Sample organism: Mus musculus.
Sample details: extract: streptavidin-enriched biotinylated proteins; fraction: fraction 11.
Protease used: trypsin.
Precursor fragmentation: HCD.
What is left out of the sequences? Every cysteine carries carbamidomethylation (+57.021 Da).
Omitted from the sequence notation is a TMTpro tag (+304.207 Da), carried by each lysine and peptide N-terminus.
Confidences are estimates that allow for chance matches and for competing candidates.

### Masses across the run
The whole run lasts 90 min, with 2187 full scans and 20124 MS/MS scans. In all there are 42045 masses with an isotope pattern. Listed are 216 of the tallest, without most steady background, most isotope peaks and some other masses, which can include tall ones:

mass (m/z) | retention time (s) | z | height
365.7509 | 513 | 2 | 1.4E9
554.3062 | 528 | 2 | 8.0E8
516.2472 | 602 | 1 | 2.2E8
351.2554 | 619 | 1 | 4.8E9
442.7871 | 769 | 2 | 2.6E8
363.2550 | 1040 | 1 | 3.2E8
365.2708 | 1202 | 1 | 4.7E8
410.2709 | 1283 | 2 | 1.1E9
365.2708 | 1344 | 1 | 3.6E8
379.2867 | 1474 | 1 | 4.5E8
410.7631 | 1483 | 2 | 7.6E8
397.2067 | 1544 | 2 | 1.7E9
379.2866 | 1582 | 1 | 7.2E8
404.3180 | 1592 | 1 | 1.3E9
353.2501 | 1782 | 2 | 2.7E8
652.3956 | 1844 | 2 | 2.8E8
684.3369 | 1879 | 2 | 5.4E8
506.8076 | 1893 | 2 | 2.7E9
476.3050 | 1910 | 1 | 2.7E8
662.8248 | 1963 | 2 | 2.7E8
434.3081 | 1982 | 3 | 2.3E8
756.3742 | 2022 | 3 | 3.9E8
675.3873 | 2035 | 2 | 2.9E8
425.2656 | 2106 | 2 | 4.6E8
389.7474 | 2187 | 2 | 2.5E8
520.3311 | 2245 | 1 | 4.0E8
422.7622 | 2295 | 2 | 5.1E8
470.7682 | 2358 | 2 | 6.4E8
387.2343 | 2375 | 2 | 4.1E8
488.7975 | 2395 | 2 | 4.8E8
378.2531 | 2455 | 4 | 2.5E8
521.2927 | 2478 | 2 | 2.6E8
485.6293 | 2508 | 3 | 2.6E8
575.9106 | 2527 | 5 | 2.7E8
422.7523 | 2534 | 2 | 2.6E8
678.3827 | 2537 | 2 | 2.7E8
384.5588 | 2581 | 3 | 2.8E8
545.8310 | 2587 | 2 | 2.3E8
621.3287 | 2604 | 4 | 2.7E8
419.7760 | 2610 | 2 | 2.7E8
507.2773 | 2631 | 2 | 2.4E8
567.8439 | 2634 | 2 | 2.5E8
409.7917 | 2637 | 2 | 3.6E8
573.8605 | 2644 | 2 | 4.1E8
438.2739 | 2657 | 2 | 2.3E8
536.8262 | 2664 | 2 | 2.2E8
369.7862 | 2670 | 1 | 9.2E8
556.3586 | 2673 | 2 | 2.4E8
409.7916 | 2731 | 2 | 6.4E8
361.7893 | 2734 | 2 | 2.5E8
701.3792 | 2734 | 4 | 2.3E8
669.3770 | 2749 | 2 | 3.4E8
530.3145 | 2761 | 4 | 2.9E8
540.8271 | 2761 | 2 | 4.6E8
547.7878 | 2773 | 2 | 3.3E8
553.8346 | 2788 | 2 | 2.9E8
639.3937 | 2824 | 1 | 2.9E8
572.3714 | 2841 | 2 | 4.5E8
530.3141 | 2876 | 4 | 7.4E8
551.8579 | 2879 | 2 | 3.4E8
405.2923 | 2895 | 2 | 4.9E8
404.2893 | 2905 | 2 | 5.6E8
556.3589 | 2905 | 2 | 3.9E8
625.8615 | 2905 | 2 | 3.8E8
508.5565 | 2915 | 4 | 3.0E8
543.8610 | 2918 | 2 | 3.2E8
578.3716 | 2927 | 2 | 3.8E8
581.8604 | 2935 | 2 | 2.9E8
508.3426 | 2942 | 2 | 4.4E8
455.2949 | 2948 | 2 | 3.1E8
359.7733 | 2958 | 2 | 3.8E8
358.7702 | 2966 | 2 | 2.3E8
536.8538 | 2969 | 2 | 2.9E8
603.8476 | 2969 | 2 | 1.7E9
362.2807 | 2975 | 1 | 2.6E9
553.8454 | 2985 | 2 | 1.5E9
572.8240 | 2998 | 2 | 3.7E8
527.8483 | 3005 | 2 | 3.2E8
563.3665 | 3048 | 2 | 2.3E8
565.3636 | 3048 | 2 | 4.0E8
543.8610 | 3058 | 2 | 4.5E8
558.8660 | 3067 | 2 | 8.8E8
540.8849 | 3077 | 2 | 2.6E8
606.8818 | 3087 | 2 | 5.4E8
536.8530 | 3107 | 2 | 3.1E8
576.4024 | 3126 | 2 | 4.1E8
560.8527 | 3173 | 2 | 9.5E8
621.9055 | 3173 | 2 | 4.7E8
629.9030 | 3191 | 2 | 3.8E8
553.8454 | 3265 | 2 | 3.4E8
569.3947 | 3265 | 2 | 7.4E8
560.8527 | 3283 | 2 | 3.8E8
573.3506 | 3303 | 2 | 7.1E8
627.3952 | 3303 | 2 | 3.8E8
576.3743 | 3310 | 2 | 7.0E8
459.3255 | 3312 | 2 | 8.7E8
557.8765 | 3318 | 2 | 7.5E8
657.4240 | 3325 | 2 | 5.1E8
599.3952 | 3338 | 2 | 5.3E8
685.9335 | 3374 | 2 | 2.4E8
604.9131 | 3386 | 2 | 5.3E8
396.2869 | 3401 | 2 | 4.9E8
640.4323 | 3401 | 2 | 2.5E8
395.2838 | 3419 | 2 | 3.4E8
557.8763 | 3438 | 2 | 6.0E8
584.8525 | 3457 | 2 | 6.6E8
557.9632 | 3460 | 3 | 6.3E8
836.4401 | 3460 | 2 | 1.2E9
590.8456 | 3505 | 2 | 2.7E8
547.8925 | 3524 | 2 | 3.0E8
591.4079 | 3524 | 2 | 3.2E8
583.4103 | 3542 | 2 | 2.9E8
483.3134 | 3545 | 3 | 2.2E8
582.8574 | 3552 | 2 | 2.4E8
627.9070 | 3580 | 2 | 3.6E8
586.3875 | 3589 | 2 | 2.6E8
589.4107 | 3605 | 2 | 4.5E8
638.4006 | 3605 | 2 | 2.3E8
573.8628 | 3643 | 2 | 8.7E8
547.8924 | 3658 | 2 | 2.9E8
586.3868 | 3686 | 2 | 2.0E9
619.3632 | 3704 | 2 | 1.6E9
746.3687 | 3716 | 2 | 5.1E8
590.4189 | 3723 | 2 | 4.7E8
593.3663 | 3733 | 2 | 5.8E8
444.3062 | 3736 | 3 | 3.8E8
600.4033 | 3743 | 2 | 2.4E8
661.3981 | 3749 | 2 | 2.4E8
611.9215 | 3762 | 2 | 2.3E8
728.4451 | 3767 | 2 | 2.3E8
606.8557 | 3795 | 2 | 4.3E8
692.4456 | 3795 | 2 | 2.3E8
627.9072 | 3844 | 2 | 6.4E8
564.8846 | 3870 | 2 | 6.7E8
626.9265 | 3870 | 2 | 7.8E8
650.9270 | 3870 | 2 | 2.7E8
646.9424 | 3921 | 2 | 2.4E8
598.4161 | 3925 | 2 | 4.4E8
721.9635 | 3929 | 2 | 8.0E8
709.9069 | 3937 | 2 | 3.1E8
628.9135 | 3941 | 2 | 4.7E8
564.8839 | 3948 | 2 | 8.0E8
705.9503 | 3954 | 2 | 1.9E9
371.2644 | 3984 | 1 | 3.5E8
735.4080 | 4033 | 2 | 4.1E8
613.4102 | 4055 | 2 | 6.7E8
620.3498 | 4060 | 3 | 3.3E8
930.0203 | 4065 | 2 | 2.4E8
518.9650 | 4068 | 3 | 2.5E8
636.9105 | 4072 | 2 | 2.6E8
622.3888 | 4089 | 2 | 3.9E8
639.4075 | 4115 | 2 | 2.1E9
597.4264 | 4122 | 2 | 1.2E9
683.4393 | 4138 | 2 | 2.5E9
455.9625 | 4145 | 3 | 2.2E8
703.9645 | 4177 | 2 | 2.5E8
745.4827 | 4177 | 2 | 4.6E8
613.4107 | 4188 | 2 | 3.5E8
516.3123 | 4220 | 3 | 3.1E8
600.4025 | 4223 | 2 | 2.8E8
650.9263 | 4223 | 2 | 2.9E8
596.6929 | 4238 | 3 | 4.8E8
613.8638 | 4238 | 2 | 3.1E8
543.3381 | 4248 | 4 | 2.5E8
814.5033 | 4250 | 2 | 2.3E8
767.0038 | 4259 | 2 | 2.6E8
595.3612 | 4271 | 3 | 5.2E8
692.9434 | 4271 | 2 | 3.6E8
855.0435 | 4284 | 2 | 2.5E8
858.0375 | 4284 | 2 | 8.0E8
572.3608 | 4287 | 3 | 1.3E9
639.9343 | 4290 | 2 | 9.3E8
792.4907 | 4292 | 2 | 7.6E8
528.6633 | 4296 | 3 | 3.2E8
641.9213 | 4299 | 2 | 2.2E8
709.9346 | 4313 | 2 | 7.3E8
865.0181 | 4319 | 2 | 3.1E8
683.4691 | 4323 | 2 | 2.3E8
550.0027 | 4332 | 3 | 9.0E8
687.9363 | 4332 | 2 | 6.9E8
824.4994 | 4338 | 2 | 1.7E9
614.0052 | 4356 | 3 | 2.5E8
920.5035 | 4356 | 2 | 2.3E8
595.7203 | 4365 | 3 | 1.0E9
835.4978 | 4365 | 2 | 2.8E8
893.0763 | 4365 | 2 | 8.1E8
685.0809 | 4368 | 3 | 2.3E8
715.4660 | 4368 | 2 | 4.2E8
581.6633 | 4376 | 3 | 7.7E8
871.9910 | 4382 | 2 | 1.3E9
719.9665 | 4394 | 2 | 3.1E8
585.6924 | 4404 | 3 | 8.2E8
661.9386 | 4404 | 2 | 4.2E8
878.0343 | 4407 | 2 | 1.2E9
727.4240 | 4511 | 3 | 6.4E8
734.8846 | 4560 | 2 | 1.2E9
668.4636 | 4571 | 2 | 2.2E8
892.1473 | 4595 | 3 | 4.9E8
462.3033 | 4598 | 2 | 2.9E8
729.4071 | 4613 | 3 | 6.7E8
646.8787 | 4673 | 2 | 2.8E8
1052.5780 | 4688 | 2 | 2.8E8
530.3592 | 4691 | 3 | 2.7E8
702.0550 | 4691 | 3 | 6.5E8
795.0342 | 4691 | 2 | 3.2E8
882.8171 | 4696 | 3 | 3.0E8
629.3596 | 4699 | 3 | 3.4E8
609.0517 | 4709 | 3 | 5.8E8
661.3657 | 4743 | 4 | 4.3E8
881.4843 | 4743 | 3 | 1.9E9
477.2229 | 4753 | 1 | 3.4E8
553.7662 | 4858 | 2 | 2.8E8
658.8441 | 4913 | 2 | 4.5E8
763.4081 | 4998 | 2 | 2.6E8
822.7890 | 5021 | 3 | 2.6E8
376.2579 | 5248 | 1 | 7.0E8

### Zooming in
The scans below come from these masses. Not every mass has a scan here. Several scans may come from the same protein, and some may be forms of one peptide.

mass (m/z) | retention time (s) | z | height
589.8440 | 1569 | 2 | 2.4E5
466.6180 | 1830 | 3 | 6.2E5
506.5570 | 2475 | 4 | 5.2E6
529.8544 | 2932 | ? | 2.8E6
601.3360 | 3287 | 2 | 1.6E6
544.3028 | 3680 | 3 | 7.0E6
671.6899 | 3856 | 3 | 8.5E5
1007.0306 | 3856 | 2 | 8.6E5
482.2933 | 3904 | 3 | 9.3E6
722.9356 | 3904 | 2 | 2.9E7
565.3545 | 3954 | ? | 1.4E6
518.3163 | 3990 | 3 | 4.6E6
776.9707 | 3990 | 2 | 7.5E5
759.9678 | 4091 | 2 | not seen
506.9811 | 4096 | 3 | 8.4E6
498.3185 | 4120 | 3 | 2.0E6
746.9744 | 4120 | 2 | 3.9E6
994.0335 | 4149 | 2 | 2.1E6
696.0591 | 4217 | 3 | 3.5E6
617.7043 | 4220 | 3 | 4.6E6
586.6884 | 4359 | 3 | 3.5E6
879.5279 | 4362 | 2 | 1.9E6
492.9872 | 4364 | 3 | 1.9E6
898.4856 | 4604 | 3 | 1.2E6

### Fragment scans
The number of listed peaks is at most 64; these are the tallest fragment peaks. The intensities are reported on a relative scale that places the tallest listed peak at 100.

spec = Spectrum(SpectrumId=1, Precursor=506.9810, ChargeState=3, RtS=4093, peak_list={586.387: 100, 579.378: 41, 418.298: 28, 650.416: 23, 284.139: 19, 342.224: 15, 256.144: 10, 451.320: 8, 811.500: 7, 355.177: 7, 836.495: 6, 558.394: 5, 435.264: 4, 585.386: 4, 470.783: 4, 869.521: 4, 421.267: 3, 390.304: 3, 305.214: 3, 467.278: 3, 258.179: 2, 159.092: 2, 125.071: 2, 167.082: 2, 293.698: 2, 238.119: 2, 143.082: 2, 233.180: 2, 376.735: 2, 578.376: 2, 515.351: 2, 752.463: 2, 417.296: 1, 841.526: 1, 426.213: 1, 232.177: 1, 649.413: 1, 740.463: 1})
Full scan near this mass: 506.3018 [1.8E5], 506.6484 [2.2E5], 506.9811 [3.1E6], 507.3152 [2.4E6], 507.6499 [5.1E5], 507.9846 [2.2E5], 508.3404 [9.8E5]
Peptide candidates:
- IPAPWAAGK | confident
Source protein: HECT domain E3 ubiquitin protein ligase 4 (Hectd4, E9Q2E4)
Fragment annotation: 451.320 (y1) | 579.378 (y3) | 650.416 (y4) | 836.495 (y5) | 467.278 (y6^2) | 418.298 (b1) | 515.351 (b2) | 586.387 (b3) | 869.521 (b5) | 390.304 (a1) | 558.394 (a3) | 841.526 (a5) | 143.082 (internal-AA) | 256.144 (internal-PW-CO) | 284.139 (internal-PW) | 355.177 (internal-APW) | 426.213 (internal-APWA) | 159.092 (Imm-W) | 305.214 (tag ion)

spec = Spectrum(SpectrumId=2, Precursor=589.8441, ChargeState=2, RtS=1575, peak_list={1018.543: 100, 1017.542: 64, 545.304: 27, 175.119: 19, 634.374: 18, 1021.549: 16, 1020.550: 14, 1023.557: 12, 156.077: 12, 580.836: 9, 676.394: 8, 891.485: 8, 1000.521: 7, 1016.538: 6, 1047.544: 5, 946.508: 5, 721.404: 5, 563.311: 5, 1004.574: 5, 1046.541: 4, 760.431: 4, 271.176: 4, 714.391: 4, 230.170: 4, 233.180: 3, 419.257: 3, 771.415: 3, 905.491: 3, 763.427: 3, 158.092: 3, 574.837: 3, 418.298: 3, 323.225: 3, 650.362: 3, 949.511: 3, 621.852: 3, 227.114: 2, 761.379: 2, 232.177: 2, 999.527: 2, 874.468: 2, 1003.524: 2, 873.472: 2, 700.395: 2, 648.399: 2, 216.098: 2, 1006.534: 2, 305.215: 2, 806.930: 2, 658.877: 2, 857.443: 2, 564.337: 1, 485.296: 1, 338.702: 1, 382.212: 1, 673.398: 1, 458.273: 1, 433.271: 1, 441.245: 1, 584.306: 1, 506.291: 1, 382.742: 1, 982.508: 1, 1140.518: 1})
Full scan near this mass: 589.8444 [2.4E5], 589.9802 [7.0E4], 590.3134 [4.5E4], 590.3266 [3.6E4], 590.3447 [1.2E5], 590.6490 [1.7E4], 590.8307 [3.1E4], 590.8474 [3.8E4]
Peptide candidates:
- NSGLSQLR | confident
Source protein: HECT domain E3 ubiquitin protein ligase 4 (Hectd4, E9Q2E4)
Fragment annotation: 175.119 (y1) | 673.398 (y6) | 760.431 (y7) | 419.257 (b1) | 506.291 (b2) | 563.311 (b3) | 676.394 (b4) | 763.427 (b5) | 891.485 (b6) | 1004.574 (b7) | 158.092 (y1-NH3) | 271.176 (y2-NH3) | 545.304 (b3-H2O) | 873.472 (b6-H2O) | 648.399 (a4) | 580.836 (prec-H2O^2) | 305.215 (tag ion) | 874.468 (b6-H2O+i)

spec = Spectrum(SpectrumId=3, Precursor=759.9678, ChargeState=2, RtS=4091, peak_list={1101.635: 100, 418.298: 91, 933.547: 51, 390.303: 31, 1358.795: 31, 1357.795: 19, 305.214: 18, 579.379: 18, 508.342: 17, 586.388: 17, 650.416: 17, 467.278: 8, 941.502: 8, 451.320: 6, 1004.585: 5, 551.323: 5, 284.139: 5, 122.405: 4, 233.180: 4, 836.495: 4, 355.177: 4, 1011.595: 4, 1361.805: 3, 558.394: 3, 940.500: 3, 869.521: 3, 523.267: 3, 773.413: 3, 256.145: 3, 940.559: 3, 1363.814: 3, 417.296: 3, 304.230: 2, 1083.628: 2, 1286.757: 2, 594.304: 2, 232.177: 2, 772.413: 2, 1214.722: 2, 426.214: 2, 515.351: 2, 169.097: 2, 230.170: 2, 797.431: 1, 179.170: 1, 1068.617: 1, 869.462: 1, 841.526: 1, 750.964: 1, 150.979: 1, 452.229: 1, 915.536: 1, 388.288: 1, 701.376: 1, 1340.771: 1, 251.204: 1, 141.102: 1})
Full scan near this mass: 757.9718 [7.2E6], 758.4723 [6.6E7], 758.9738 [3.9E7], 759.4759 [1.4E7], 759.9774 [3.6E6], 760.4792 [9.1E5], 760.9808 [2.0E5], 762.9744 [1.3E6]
The same neutral mass as scan 1, at another charge and at about the same time. Shared peaks include that scan's b2, b3, b5, y1, y3, y4, y5 and y6^2.
Peptide candidates:
- IPAPWAAGK | confident
Source protein: HECT domain E3 ubiquitin protein ligase 4 (Hectd4, E9Q2E4)
Fragment annotation: 451.320 (y1) | 508.342 (y2) | 579.379 (y3) | 650.416 (y4) | 836.495 (y5) | 933.547 (y6) | 467.278 (y6^2) | 1004.585 (y7) | 1101.635 (y8) | 551.323 (y8^2) | 418.298 (b1) | 515.351 (b2) | 586.388 (b3) | 869.521 (b5) | 940.559 (b6) | 1011.595 (b7) | 1068.617 (b8) | 390.303 (a1) | 558.394 (a3) | 841.526 (a5) | 750.964 (prec-H2O^2) | 141.102 (internal-PA-CO) | 169.097 (internal-PA) | 256.145 (internal-PW-CO) | 284.139 (internal-PW) | 355.177 (internal-APW) | 426.214 (internal-APWA) | 452.229 (internal-PAPW) | 523.267 (internal-PAPWA) | 594.304 (internal-PAPWAA) | 305.214 (tag ion)

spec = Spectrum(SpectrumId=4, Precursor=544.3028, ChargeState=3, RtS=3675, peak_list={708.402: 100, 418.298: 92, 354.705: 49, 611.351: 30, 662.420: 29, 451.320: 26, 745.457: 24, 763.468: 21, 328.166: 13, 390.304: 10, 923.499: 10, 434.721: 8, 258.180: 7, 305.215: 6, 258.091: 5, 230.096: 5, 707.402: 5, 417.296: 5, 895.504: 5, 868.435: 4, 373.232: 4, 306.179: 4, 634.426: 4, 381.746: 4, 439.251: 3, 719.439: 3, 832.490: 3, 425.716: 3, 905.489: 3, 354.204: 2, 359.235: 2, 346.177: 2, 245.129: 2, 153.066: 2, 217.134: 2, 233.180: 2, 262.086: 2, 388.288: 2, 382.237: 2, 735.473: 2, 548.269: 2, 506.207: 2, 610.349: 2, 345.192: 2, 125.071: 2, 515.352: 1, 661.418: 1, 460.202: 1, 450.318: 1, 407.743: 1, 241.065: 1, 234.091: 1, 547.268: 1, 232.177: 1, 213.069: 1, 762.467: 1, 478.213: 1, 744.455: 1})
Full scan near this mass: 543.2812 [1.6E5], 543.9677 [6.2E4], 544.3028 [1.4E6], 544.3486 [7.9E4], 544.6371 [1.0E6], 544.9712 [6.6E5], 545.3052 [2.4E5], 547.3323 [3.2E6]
Peptide candidates:
- IPFTCPCK | confident
Source protein: HECT domain E3 ubiquitin protein ligase 4 (Hectd4, E9Q2E4)
Fragment annotation: 451.320 (y1) | 611.351 (y2) | 306.179 (y2^2) | 708.402 (y3) | 354.705 (y3^2) | 868.435 (y4) | 434.721 (y4^2) | 418.298 (b1) | 515.352 (b2) | 662.420 (b3) | 763.468 (b4) | 923.499 (b5) | 745.457 (b4-H2O) | 905.489 (b5-H2O) | 390.304 (a1) | 634.426 (a3) | 735.473 (a4) | 895.504 (a5) | 217.134 (internal-PF-CO) | 230.096 (internal-CP-CO) | 234.091 (internal-TC-CO) | 245.129 (internal-PF) | 258.091 (internal-CP) | 262.086 (internal-TC) | 328.166 (internal-PFT-H2O) | 346.177 (internal-PFT) | 506.207 (internal-PFTC) | 305.215 (tag ion)

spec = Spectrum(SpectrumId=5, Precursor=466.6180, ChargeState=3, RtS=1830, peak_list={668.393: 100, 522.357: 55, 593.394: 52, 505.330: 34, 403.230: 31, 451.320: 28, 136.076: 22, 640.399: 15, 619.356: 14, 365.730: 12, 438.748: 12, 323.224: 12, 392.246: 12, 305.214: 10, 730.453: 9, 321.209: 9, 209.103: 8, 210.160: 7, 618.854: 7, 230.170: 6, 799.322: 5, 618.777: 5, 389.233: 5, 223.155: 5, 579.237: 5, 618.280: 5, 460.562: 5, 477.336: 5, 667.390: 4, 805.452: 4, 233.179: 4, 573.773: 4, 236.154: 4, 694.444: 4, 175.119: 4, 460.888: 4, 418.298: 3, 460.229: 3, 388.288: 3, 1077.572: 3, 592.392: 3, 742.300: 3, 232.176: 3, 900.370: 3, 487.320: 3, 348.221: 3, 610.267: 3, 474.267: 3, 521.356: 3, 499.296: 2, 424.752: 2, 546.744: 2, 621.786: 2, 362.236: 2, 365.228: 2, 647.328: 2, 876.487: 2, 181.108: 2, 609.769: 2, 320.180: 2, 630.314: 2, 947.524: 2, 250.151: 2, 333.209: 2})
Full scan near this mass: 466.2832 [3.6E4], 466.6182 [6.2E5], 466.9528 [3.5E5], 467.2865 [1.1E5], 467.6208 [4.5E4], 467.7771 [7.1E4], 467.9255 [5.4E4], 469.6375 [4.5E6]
Peptide candidates:
- SLYHAAK | confident
Source protein: Vacuolar protein sorting-associated protein 33A (Vps33a, Q9D2N9)
Fragment annotation: 451.320 (y1) | 522.357 (y2) | 593.394 (y3) | 730.453 (y4) | 365.730 (y4^2) | 392.246 (b1) | 505.330 (b2) | 668.393 (b3) | 805.452 (b4) | 403.230 (b4^2) | 876.487 (b5) | 438.748 (b5^2) | 947.524 (b6) | 474.267 (b6^2) | 487.320 (b2-H2O) | 477.336 (a2) | 640.399 (a3) | 181.108 (internal-HA-CO) | 209.103 (internal-HA) | 136.076 (Imm-Y) | 305.214 (tag ion)

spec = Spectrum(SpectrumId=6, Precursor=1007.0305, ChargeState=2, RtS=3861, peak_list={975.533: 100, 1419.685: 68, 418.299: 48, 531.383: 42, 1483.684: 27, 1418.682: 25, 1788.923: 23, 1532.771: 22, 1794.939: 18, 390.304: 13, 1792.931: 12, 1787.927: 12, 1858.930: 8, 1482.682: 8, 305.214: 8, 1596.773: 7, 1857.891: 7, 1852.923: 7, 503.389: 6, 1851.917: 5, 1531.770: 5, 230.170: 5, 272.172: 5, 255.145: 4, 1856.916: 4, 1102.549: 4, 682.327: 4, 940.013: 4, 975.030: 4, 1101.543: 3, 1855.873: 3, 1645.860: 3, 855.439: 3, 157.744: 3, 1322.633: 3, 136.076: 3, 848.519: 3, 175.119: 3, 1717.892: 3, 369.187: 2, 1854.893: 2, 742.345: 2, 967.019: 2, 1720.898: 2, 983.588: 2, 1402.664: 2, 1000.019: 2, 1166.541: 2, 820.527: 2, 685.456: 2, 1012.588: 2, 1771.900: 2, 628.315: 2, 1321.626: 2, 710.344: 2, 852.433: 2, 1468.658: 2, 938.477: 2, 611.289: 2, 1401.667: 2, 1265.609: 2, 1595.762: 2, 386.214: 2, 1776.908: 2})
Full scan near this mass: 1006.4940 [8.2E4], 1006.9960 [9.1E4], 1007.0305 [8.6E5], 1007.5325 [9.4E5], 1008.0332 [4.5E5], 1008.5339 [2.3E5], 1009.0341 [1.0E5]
Peptide candidates:
- LLPGYYM(+15.99)NLNQNPR | confident
Source protein: Phosphatidylinositol 4-phosphate 5-kinase type-1 gamma (Pip5k1c, O70161) (or a close relative)
Fragment annotation: 175.119 (y1) | 272.172 (y2) | 386.214 (y3) | 628.315 (y5) | 855.439 (y7) | 1482.682 (y12) | 1595.762 (y13) | 418.299 (b1) | 531.383 (b2) | 685.456 (b4) | 848.519 (b5) | 255.145 (y2-NH3) | 369.187 (y3-NH3) | 611.289 (y5-NH3) | 938.477 (y8-CH4SO) | 1101.543 (y9-CH4SO) | 1321.626 (y11-CH4SO) | 1418.682 (y12-CH4SO) | 1531.770 (y13-CH4SO) | 390.304 (a1) | 503.389 (a2) | 820.527 (a5) | 975.030 (prec-CH4SO^2) | 136.076 (Imm-Y) | 305.214 (tag ion) | 1102.549 (y9-CH4SO+i)

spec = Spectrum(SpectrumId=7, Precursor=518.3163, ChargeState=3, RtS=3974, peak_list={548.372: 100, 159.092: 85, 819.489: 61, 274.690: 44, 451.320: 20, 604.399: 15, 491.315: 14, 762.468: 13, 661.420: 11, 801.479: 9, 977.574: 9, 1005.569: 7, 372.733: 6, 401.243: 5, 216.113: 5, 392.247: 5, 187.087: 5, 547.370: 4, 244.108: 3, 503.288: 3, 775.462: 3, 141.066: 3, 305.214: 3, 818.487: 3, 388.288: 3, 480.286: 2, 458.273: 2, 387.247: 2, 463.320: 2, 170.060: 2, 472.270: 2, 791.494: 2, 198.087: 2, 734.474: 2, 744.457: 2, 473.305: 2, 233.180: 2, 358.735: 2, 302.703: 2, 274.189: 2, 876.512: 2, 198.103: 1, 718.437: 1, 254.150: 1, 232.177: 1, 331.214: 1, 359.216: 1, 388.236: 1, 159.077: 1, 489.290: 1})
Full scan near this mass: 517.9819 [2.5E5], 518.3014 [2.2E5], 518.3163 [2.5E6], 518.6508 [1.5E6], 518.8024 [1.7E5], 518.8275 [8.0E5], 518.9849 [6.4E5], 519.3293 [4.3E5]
Peptide candidates:
- SVLGTGWPK | confident
Source protein: HECT domain E3 ubiquitin protein ligase 4 (Hectd4, E9Q2E4)
Fragment annotation: 451.320 (y1) | 548.372 (y2) | 274.690 (y2^2) | 392.247 (b1) | 491.315 (b2) | 604.399 (b3) | 661.420 (b4) | 762.468 (b5) | 819.489 (b6) | 1005.569 (b7) | 359.216 (y3-NH3^2) | 473.305 (b2-H2O) | 744.457 (b5-H2O) | 801.479 (b6-H2O) | 463.320 (a2) | 734.474 (a5) | 791.494 (a6) | 977.574 (a7) | 141.066 (internal-GT-H2O) | 159.077 (internal-GT) | 216.113 (internal-GW-CO) | 244.108 (internal-GW) | 159.092 (Imm-W) | 305.214 (tag ion)

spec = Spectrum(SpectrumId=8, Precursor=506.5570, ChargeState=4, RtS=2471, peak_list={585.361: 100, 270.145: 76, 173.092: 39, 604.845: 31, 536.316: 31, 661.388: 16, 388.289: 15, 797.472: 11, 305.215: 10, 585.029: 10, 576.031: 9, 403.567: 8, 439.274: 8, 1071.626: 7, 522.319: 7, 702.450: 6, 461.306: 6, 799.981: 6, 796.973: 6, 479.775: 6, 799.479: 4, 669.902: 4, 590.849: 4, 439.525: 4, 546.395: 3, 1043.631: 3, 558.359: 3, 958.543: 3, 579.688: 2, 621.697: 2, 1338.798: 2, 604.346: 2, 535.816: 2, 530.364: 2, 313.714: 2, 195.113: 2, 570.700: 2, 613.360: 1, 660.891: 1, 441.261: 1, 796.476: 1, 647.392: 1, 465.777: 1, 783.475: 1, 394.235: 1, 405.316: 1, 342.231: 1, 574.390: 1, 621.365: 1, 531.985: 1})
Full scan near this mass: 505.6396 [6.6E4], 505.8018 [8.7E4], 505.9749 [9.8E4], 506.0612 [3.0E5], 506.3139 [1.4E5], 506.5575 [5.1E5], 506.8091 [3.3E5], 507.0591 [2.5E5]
Peptide candidates:
- ARPNSGAIHLKPPG | probable
Source protein: PHD finger protein 24 (Phf24, Q80TL4)
Fragment annotation: 173.092 (y2) | 270.145 (y3) | 702.450 (y4) | 958.543 (b7) | 479.775 (b7^2) | 1071.626 (b8) | 536.316 (b8^2) | 604.845 (b9^2) | 403.567 (b9^3) | 661.388 (b10^2) | 441.261 (b10^3) | 585.361 (b11^3) | 1043.631 (a8) | 195.113 (internal-PP) | 530.364 (internal-KP) | 546.395 (internal-LK) | 305.215 (tag ion)

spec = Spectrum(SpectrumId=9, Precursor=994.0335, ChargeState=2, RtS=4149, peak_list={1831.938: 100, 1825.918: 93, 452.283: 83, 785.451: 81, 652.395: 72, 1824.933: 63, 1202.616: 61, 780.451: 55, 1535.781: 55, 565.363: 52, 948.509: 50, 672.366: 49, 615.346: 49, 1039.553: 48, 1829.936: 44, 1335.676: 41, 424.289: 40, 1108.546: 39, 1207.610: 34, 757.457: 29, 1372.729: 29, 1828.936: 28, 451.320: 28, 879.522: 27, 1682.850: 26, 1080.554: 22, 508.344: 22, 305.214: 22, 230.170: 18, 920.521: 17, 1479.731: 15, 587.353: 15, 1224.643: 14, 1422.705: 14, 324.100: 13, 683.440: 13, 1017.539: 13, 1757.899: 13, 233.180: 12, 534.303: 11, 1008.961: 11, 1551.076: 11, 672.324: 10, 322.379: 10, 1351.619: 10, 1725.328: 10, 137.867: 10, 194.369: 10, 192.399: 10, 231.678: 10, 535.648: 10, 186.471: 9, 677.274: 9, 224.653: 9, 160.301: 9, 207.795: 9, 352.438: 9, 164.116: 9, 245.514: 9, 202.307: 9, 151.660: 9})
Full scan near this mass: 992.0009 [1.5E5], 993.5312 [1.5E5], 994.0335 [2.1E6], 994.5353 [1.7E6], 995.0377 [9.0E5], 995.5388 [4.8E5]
Peptide candidates:
- FYGLYCVQSGGK | confident
Source protein: Phosphatidylinositol 4-phosphate 5-kinase type-1 gamma (Pip5k1c, O70161)
Fragment annotation: 451.320 (y1) | 508.344 (y2) | 565.363 (y3) | 652.395 (y4) | 780.451 (y5) | 879.522 (y6) | 1039.553 (y7) | 1202.616 (y8) | 1372.729 (y10) | 1535.781 (y11) | 452.283 (b1) | 615.346 (b2) | 672.366 (b3) | 785.451 (b4) | 948.509 (b5) | 1108.546 (b6) | 1207.610 (b7) | 1335.676 (b8) | 1422.705 (b9) | 1479.731 (b10) | 424.289 (a1) | 587.353 (a2) | 757.457 (a4) | 920.521 (a5) | 1080.554 (a6) | 324.100 (internal-YC) | 305.214 (tag ion)

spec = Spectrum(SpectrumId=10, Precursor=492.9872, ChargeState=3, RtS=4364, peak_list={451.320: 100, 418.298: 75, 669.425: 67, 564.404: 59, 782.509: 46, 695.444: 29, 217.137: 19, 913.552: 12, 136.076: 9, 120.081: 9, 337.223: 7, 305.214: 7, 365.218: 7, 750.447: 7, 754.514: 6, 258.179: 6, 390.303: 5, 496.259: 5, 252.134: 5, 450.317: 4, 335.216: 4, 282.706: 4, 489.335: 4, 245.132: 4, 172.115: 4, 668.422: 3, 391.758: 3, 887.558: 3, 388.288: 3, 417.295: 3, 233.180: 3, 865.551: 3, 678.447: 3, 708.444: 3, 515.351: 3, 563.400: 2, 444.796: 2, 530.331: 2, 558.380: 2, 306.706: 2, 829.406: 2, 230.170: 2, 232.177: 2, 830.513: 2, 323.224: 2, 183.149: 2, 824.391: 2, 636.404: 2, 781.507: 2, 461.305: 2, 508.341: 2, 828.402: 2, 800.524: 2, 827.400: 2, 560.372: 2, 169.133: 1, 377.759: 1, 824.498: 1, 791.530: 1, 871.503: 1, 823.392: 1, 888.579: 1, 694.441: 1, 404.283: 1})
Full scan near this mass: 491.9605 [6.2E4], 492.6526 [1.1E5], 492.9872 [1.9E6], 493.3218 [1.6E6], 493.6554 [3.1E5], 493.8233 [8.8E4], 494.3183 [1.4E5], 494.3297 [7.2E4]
Peptide candidates:
- LPPGIMIK | confident
Source protein: HECT domain E3 ubiquitin protein ligase 4 (Hectd4, E9Q2E4)
Fragment annotation: 451.320 (y1) | 564.404 (y2) | 282.706 (y2^2) | 695.444 (y3) | 865.551 (y5) | 530.331 (y7^2) | 418.298 (b1) | 515.351 (b2) | 669.425 (b4) | 782.509 (b5) | 913.552 (b6) | 390.303 (a1) | 754.514 (a5) | 217.137 (internal-IM-CO) | 245.132 (internal-IM) | 252.134 (internal-PPG) | 365.218 (internal-PPGI) | 496.259 (internal-PPGIM) | 305.214 (tag ion)

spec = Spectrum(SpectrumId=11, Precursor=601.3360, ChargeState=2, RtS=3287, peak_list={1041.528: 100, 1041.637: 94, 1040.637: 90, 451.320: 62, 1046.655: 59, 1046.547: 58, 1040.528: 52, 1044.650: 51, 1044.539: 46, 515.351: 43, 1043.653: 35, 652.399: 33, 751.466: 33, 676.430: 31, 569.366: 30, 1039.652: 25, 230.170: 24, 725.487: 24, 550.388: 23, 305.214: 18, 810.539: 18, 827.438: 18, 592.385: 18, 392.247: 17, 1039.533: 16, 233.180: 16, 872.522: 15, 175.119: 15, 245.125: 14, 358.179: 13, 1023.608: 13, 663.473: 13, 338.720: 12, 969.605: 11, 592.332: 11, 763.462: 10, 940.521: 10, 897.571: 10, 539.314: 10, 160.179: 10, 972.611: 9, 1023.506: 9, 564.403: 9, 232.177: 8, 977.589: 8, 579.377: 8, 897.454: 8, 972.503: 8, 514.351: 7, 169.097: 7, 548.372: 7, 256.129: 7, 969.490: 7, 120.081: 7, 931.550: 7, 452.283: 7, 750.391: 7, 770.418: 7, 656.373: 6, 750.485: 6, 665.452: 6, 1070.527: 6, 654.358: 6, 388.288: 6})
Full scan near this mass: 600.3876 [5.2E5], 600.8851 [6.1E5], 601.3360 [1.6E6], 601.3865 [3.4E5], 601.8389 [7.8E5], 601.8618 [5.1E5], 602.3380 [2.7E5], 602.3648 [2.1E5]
Peptide candidates:
- FGFNGLSR | probable
Source protein: DnaJ homolog subfamily B member 5 (Dnajb5, O89114)
Fragment annotation: 175.119 (y1) | 750.391 (y7) | 452.283 (b1) | 656.373 (b3) | 770.418 (b4) | 827.438 (b5) | 940.521 (b6) | 245.125 (y2-NH3) | 592.332 (prec-H2O^2) | 120.081 (Imm-F) | 305.214 (tag ion)

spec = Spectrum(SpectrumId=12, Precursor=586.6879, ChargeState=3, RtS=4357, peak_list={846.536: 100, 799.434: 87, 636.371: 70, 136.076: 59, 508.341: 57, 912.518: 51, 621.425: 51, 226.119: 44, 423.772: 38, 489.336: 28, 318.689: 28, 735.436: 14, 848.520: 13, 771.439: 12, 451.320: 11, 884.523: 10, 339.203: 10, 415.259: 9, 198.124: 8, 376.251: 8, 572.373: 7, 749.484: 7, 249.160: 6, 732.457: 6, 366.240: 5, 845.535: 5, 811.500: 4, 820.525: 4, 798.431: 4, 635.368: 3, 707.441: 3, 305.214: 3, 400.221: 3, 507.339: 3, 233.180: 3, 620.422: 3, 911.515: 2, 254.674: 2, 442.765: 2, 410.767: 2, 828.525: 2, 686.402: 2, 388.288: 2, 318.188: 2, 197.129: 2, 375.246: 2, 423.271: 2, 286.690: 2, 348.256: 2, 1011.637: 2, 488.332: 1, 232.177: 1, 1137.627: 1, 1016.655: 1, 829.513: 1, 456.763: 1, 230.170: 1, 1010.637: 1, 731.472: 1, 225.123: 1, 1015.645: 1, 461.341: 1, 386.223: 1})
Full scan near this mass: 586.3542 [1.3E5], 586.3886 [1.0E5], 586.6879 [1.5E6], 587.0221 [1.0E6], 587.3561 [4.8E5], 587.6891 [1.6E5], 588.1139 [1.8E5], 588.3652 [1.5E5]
Peptide candidates:
- ALM(+15.99)YIPQLGK | confident
Source protein: HECT domain E3 ubiquitin protein ligase 4 (Hectd4, E9Q2E4)
Fragment annotation: 451.320 (y1) | 508.341 (y2) | 254.674 (y2^2) | 621.425 (y3) | 749.484 (y4) | 375.246 (y4^2) | 846.536 (y5) | 423.772 (y5^2) | 635.368 (y8^2) | 376.251 (b1) | 489.336 (b2) | 636.371 (b3) | 799.434 (b4) | 912.518 (b5) | 1137.627 (b7) | 731.472 (y4-H2O) | 732.457 (y4-NH3) | 829.513 (y5-NH3) | 415.259 (y5-NH3^2) | 572.373 (b3-CH4SO) | 735.436 (b4-CH4SO) | 848.520 (b5-CH4SO) | 348.256 (a1) | 461.341 (a2) | 771.439 (a4) | 884.523 (a5) | 198.124 (internal-PQ-CO) | 226.119 (internal-PQ) | 339.203 (internal-IPQ) | 136.076 (Imm-Y) | 305.214 (tag ion)

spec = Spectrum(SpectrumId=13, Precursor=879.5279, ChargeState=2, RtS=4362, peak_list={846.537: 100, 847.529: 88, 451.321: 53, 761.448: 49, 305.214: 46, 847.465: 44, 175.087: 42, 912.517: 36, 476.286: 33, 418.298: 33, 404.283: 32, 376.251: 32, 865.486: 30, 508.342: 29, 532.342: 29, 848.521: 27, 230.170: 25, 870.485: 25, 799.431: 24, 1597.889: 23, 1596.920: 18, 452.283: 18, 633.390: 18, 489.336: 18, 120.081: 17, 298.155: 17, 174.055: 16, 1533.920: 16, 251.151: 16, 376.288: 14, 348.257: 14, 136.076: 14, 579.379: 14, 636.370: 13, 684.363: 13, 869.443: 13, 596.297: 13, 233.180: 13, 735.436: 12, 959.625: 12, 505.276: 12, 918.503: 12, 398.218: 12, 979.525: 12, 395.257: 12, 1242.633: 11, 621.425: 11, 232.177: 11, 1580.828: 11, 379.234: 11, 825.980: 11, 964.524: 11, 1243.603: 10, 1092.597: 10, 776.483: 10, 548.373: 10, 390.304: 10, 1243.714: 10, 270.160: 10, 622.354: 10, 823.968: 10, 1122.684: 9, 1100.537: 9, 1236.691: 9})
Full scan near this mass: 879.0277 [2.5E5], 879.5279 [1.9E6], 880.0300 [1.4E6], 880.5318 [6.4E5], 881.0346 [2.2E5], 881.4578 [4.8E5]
The same neutral mass as scan 12, in a different charge state and at about the same time. Shared peaks include scan 12's b2, b3, b4, b5, y1, y2, y3 and y5.
Peptide candidates:
- ALM(+15.99)YIPQLGK | confident
Source protein: HECT domain E3 ubiquitin protein ligase 4 (Hectd4, E9Q2E4)
Fragment annotation: 451.321 (y1) | 508.342 (y2) | 621.425 (y3) | 846.537 (y5) | 959.625 (y6) | 1122.684 (y7) | 376.251 (b1) | 489.336 (b2) | 636.370 (b3) | 799.431 (b4) | 912.517 (b5) | 735.436 (b4-CH4SO) | 848.521 (b5-CH4SO) | 348.257 (a1) | 847.529 (prec-CH4SO^2) | 136.076 (Imm-Y) | 305.214 (tag ion)

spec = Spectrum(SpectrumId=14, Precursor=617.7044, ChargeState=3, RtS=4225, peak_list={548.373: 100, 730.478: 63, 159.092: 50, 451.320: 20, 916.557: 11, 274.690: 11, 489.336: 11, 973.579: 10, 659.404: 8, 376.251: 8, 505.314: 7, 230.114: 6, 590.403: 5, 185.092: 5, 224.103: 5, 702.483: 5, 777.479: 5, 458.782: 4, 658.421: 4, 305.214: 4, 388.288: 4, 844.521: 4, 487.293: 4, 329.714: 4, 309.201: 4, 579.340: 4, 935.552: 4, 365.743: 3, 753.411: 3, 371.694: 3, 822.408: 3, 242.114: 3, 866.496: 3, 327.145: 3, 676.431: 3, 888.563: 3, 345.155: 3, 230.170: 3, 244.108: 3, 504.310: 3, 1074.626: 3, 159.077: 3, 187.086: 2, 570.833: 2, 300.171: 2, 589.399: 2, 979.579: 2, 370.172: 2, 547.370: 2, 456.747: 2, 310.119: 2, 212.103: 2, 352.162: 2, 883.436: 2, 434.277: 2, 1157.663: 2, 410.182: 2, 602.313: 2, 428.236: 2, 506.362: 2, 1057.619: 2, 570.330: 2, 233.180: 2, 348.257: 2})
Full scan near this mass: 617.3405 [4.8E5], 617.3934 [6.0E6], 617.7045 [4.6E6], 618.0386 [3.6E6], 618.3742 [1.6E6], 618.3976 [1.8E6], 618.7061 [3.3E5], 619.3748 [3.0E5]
Peptide candidates:
- ALQLWGTTQPK | confident
Source protein: Disco-interacting protein 2 homolog A (Dip2a, Q8BWT5)
Fragment annotation: 451.320 (y1) | 548.373 (y2) | 274.690 (y2^2) | 676.431 (y3) | 777.479 (y4) | 935.552 (y6) | 376.251 (b1) | 489.336 (b2) | 730.478 (b4) | 916.557 (b5) | 973.579 (b6) | 1074.626 (b7) | 658.421 (y3-H2O) | 659.404 (y3-NH3) | 1157.663 (b8-H2O) | 348.257 (a1) | 589.399 (a3) | 702.483 (a4) | 888.563 (a5) | 159.077 (internal-GT) | 212.103 (internal-TQ-H2O) | 230.114 (internal-TQ) | 244.108 (internal-WG) | 300.171 (internal-LW) | 327.145 (internal-WGT-H2O) | 345.155 (internal-WGT) | 159.092 (Imm-W) | 305.214 (tag ion)

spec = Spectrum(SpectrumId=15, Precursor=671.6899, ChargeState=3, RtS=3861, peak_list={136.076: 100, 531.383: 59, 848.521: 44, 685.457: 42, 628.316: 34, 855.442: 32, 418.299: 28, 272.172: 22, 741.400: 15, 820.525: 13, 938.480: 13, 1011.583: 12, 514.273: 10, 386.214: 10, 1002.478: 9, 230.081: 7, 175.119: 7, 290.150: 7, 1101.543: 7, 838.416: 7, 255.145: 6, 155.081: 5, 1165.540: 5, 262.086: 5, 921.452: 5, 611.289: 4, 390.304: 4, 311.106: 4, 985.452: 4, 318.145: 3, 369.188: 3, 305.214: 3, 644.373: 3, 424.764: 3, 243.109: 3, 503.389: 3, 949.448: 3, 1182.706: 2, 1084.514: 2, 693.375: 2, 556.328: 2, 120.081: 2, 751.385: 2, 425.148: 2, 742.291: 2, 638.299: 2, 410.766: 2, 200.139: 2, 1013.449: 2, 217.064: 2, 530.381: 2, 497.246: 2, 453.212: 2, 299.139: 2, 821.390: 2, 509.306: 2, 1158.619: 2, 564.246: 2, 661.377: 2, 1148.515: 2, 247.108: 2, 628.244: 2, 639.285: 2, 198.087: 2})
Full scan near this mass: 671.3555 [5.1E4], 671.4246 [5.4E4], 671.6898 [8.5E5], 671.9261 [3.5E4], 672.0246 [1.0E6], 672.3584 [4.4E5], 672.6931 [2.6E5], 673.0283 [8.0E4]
The same neutral mass as scan 6, at another charge and at about the same time. Shared peaks include scan 6's b2, b4, b5, y1, y2, y3, y5 and y7.
Peptide candidates:
- LLPGYYM(+15.99)NLNQNPR | confident
Source protein: Phosphatidylinositol 4-phosphate 5-kinase type-1 gamma (Pip5k1c, O70161) (or a close relative)
Fragment annotation: 175.119 (y1) | 272.172 (y2) | 386.214 (y3) | 514.273 (y4) | 628.316 (y5) | 741.400 (y6) | 855.442 (y7) | 1002.478 (y8) | 1165.540 (y9) | 418.299 (b1) | 531.383 (b2) | 685.457 (b4) | 848.521 (b5) | 1011.583 (b6) | 1158.619 (b7) | 255.145 (y2-NH3) | 369.188 (y3-NH3) | 497.246 (y4-NH3) | 611.289 (y5-NH3) | 838.416 (y7-NH3) | 938.480 (y8-CH4SO) | 985.452 (y8-NH3) | 1101.543 (y9-CH4SO) | 1148.515 (y9-NH3) | 390.304 (a1) | 503.389 (a2) | 820.525 (a5) | 155.081 (internal-PG) | 243.109 (internal-NQ) | 262.086 (internal-M(+15.99)N) | 311.106 (internal-YM(+15.99)) | 318.145 (internal-PGY) | 425.148 (internal-YM(+15.99)N) | 628.244 (internal-PGYYM(+15.99)) | 742.291 (internal-PGYYM(+15.99)N) | 136.076 (Imm-Y) | 305.214 (tag ion)

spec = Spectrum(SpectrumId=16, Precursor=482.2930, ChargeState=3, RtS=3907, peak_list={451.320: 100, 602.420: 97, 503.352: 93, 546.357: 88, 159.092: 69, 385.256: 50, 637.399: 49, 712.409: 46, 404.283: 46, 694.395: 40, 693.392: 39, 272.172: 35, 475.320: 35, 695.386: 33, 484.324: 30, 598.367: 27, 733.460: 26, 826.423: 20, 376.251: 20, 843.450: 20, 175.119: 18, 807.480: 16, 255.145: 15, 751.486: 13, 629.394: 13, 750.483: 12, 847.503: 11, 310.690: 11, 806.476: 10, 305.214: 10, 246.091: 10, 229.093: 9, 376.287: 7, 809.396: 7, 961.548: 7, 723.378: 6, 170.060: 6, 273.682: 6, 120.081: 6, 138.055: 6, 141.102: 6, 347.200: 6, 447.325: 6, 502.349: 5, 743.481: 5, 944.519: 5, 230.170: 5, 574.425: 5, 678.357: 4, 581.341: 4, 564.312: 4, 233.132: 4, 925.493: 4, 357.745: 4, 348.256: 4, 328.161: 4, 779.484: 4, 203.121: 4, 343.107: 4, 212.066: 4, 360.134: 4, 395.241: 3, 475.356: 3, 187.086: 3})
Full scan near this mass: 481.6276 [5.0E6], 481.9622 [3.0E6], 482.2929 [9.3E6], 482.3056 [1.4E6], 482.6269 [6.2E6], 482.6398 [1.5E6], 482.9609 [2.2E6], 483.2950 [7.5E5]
Peptide candidates:
- VVVMNNVLPR | confident
Source protein: Phosphatidylinositol 4-phosphate 5-kinase type-1 gamma (Pip5k1c, O70161)
Fragment annotation: 175.119 (y1) | 272.172 (y2) | 385.256 (y3) | 484.324 (y4) | 598.367 (y5) | 712.409 (y6) | 843.450 (y7) | 404.283 (b1) | 503.352 (b2) | 602.420 (b3) | 733.460 (b4) | 847.503 (b5) | 961.548 (b6) | 255.145 (y2-NH3) | 581.341 (y5-NH3) | 695.386 (y6-NH3) | 826.423 (y7-NH3) | 925.493 (y8-NH3) | 944.519 (b6-NH3) | 376.287 (a1) | 475.356 (a2) | 574.425 (a3) | 229.093 (internal-NN) | 246.091 (internal-MN) | 328.161 (internal-NNV) | 360.134 (internal-MNN) | 305.214 (tag ion)

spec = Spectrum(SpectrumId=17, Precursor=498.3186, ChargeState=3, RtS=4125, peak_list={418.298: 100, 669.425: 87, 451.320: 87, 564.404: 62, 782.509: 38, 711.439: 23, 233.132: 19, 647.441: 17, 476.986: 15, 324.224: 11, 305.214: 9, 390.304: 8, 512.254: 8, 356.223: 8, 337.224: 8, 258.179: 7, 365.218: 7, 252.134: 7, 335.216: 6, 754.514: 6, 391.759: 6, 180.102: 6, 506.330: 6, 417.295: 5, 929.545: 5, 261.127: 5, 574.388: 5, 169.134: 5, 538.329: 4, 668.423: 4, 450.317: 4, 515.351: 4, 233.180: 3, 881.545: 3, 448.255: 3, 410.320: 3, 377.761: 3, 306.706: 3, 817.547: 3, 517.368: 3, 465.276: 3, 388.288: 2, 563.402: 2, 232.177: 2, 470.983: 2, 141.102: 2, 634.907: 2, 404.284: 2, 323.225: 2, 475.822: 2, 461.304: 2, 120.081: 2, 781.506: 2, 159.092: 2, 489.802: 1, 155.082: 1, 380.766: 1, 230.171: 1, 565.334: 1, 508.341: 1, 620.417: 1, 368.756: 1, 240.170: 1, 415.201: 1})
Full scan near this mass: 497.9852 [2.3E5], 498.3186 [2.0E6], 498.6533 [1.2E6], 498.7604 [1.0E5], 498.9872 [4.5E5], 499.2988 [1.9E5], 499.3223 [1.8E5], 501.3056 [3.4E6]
Compared with scan 10, this peptide measures about 15.99 Da heavier. Recurring here: that scan's b1, b2, b4, b5, y1 and y2. Moved by the same mass, divided by the ion's charge: scan 10's b6 to 929.545, y3 to 711.439, y5 to 881.545, y7^2 to 538.329.
Peptide candidates:
- LPPGIM(+15.99)IK | confident
Source protein: HECT domain E3 ubiquitin protein ligase 4 (Hectd4, E9Q2E4)
Fragment annotation: 451.320 (y1) | 564.404 (y2) | 711.439 (y3) | 356.223 (y3^2) | 881.545 (y5) | 489.802 (y6^2) | 538.329 (y7^2) | 418.298 (b1) | 515.351 (b2) | 669.425 (b4) | 782.509 (b5) | 929.545 (b6) | 647.441 (y3-CH4SO) | 324.224 (y3-CH4SO^2) | 817.547 (y5-CH4SO) | 506.330 (y7-CH4SO^2) | 390.304 (a1) | 754.514 (a5) | 476.986 (prec-CH4SO^3) | 155.082 (internal-PG) | 233.132 (internal-IM(+15.99)-CO) | 252.134 (internal-PPG) | 261.127 (internal-IM(+15.99)) | 365.218 (internal-PPGI) | 415.201 (internal-PGIM(+15.99)) | 512.254 (internal-PPGIM(+15.99)) | 305.214 (tag ion)

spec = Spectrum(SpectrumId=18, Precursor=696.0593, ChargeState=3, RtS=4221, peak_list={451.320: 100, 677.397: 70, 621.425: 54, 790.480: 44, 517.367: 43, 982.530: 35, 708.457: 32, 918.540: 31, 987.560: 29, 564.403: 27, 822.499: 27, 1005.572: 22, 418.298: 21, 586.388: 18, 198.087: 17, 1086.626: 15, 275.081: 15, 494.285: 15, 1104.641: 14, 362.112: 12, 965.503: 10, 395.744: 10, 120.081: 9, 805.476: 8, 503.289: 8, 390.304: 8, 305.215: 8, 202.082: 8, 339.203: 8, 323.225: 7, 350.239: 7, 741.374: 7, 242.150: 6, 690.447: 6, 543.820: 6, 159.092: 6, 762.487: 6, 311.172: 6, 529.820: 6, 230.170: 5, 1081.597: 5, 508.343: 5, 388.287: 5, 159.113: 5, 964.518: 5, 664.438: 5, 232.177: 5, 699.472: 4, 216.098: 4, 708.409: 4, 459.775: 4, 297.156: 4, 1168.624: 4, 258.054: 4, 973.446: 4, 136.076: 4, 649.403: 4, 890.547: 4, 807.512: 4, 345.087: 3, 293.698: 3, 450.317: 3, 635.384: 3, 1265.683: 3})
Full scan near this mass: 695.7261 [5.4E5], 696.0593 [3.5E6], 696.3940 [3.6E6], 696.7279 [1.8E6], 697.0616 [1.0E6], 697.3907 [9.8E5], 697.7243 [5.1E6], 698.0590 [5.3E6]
Peptide candidates:
- LVCLQSVCNSGLK | confident
Source protein: Vacuolar protein sorting-associated protein 33A (Vps33a, Q9D2N9)
Fragment annotation: 451.320 (y1) | 564.403 (y2) | 621.425 (y3) | 708.457 (y4) | 822.499 (y5) | 982.530 (y6) | 1081.597 (y7) | 1168.624 (y8) | 418.298 (b1) | 517.367 (b2) | 677.397 (b3) | 790.480 (b4) | 918.540 (b5) | 1005.572 (b6) | 1104.641 (b7) | 690.447 (y4-H2O) | 805.476 (y5-NH3) | 964.518 (y6-H2O) | 965.503 (y6-NH3) | 987.560 (b6-H2O) | 1086.626 (b7-H2O) | 390.304 (a1) | 649.403 (a3) | 762.487 (a4) | 890.547 (a5) | 198.087 (internal-QS-H2O) | 202.082 (internal-NS) | 216.098 (internal-QS) | 242.150 (internal-LQ) | 275.081 (internal-CN) | 362.112 (internal-CNS) | 305.215 (tag ion)

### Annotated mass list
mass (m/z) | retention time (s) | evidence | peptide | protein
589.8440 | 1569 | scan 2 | NSGLSQLR | Hectd4
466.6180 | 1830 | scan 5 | SLYHAAK | Vps33a
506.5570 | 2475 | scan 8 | ARPNSGAIHLKPPG | Phf24
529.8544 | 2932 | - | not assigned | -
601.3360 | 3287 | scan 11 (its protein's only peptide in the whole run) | FGFNGLSR | Dnajb5 (rests on one peptide)
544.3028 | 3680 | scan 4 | IPFTCPCK | Hectd4
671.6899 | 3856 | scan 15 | LLPGYYM(+15.99)NLNQNPR | Pip5k1c (or a close relative)
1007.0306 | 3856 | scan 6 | LLPGYYM(+15.99)NLNQNPR | Pip5k1c (or a close relative)
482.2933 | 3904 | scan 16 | VVVMNNVLPR | Pip5k1c
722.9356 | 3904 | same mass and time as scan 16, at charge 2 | VVVMNNVLPR | Pip5k1c
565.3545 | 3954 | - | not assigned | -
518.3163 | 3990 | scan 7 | SVLGTGWPK | Hectd4
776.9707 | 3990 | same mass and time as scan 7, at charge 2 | SVLGTGWPK | Hectd4
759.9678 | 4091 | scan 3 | IPAPWAAGK | Hectd4
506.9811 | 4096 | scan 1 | IPAPWAAGK | Hectd4
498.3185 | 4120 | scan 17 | LPPGIM(+15.99)IK | Hectd4
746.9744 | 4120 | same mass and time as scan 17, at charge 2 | LPPGIM(+15.99)IK | Hectd4
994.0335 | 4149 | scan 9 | FYGLYCVQSGGK | Pip5k1c
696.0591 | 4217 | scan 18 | LVCLQSVCNSGLK | Vps33a
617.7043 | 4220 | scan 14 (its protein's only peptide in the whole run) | ALQLWGTTQPK | Dip2a (rests on one peptide)
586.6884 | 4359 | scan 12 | ALM(+15.99)YIPQLGK | Hectd4
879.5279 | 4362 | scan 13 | ALM(+15.99)YIPQLGK | Hectd4
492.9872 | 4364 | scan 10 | LPPGIMIK | Hectd4
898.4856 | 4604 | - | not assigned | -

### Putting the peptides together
- Scans 1, 2, 3, 4, 7, 10, 12, 13 and 17: 6 peptides of HECT domain E3 ubiquitin protein ligase 4 (Hectd4, E9Q2E4). These scans cover residues 804-811, 1060-1068, 1138-1146, 1294-1301, 2118-2127 and 4343-4350 of its 4418 residues.
- Scans 5 and 18: 2 peptides of Vacuolar protein sorting-associated protein 33A (Vps33a, Q9D2N9). These scans cover residues 171-177 and 411-423 of its 598 residues.
- Scans 6, 9, 15 and 16: 3 peptides of Phosphatidylinositol 4-phosphate 5-kinase type-1 gamma (Pip5k1c, O70161). These scans cover residues 201-214, 220-231 and 235-244 of its 661 residues. 1 of the peptides could also come from a close relative.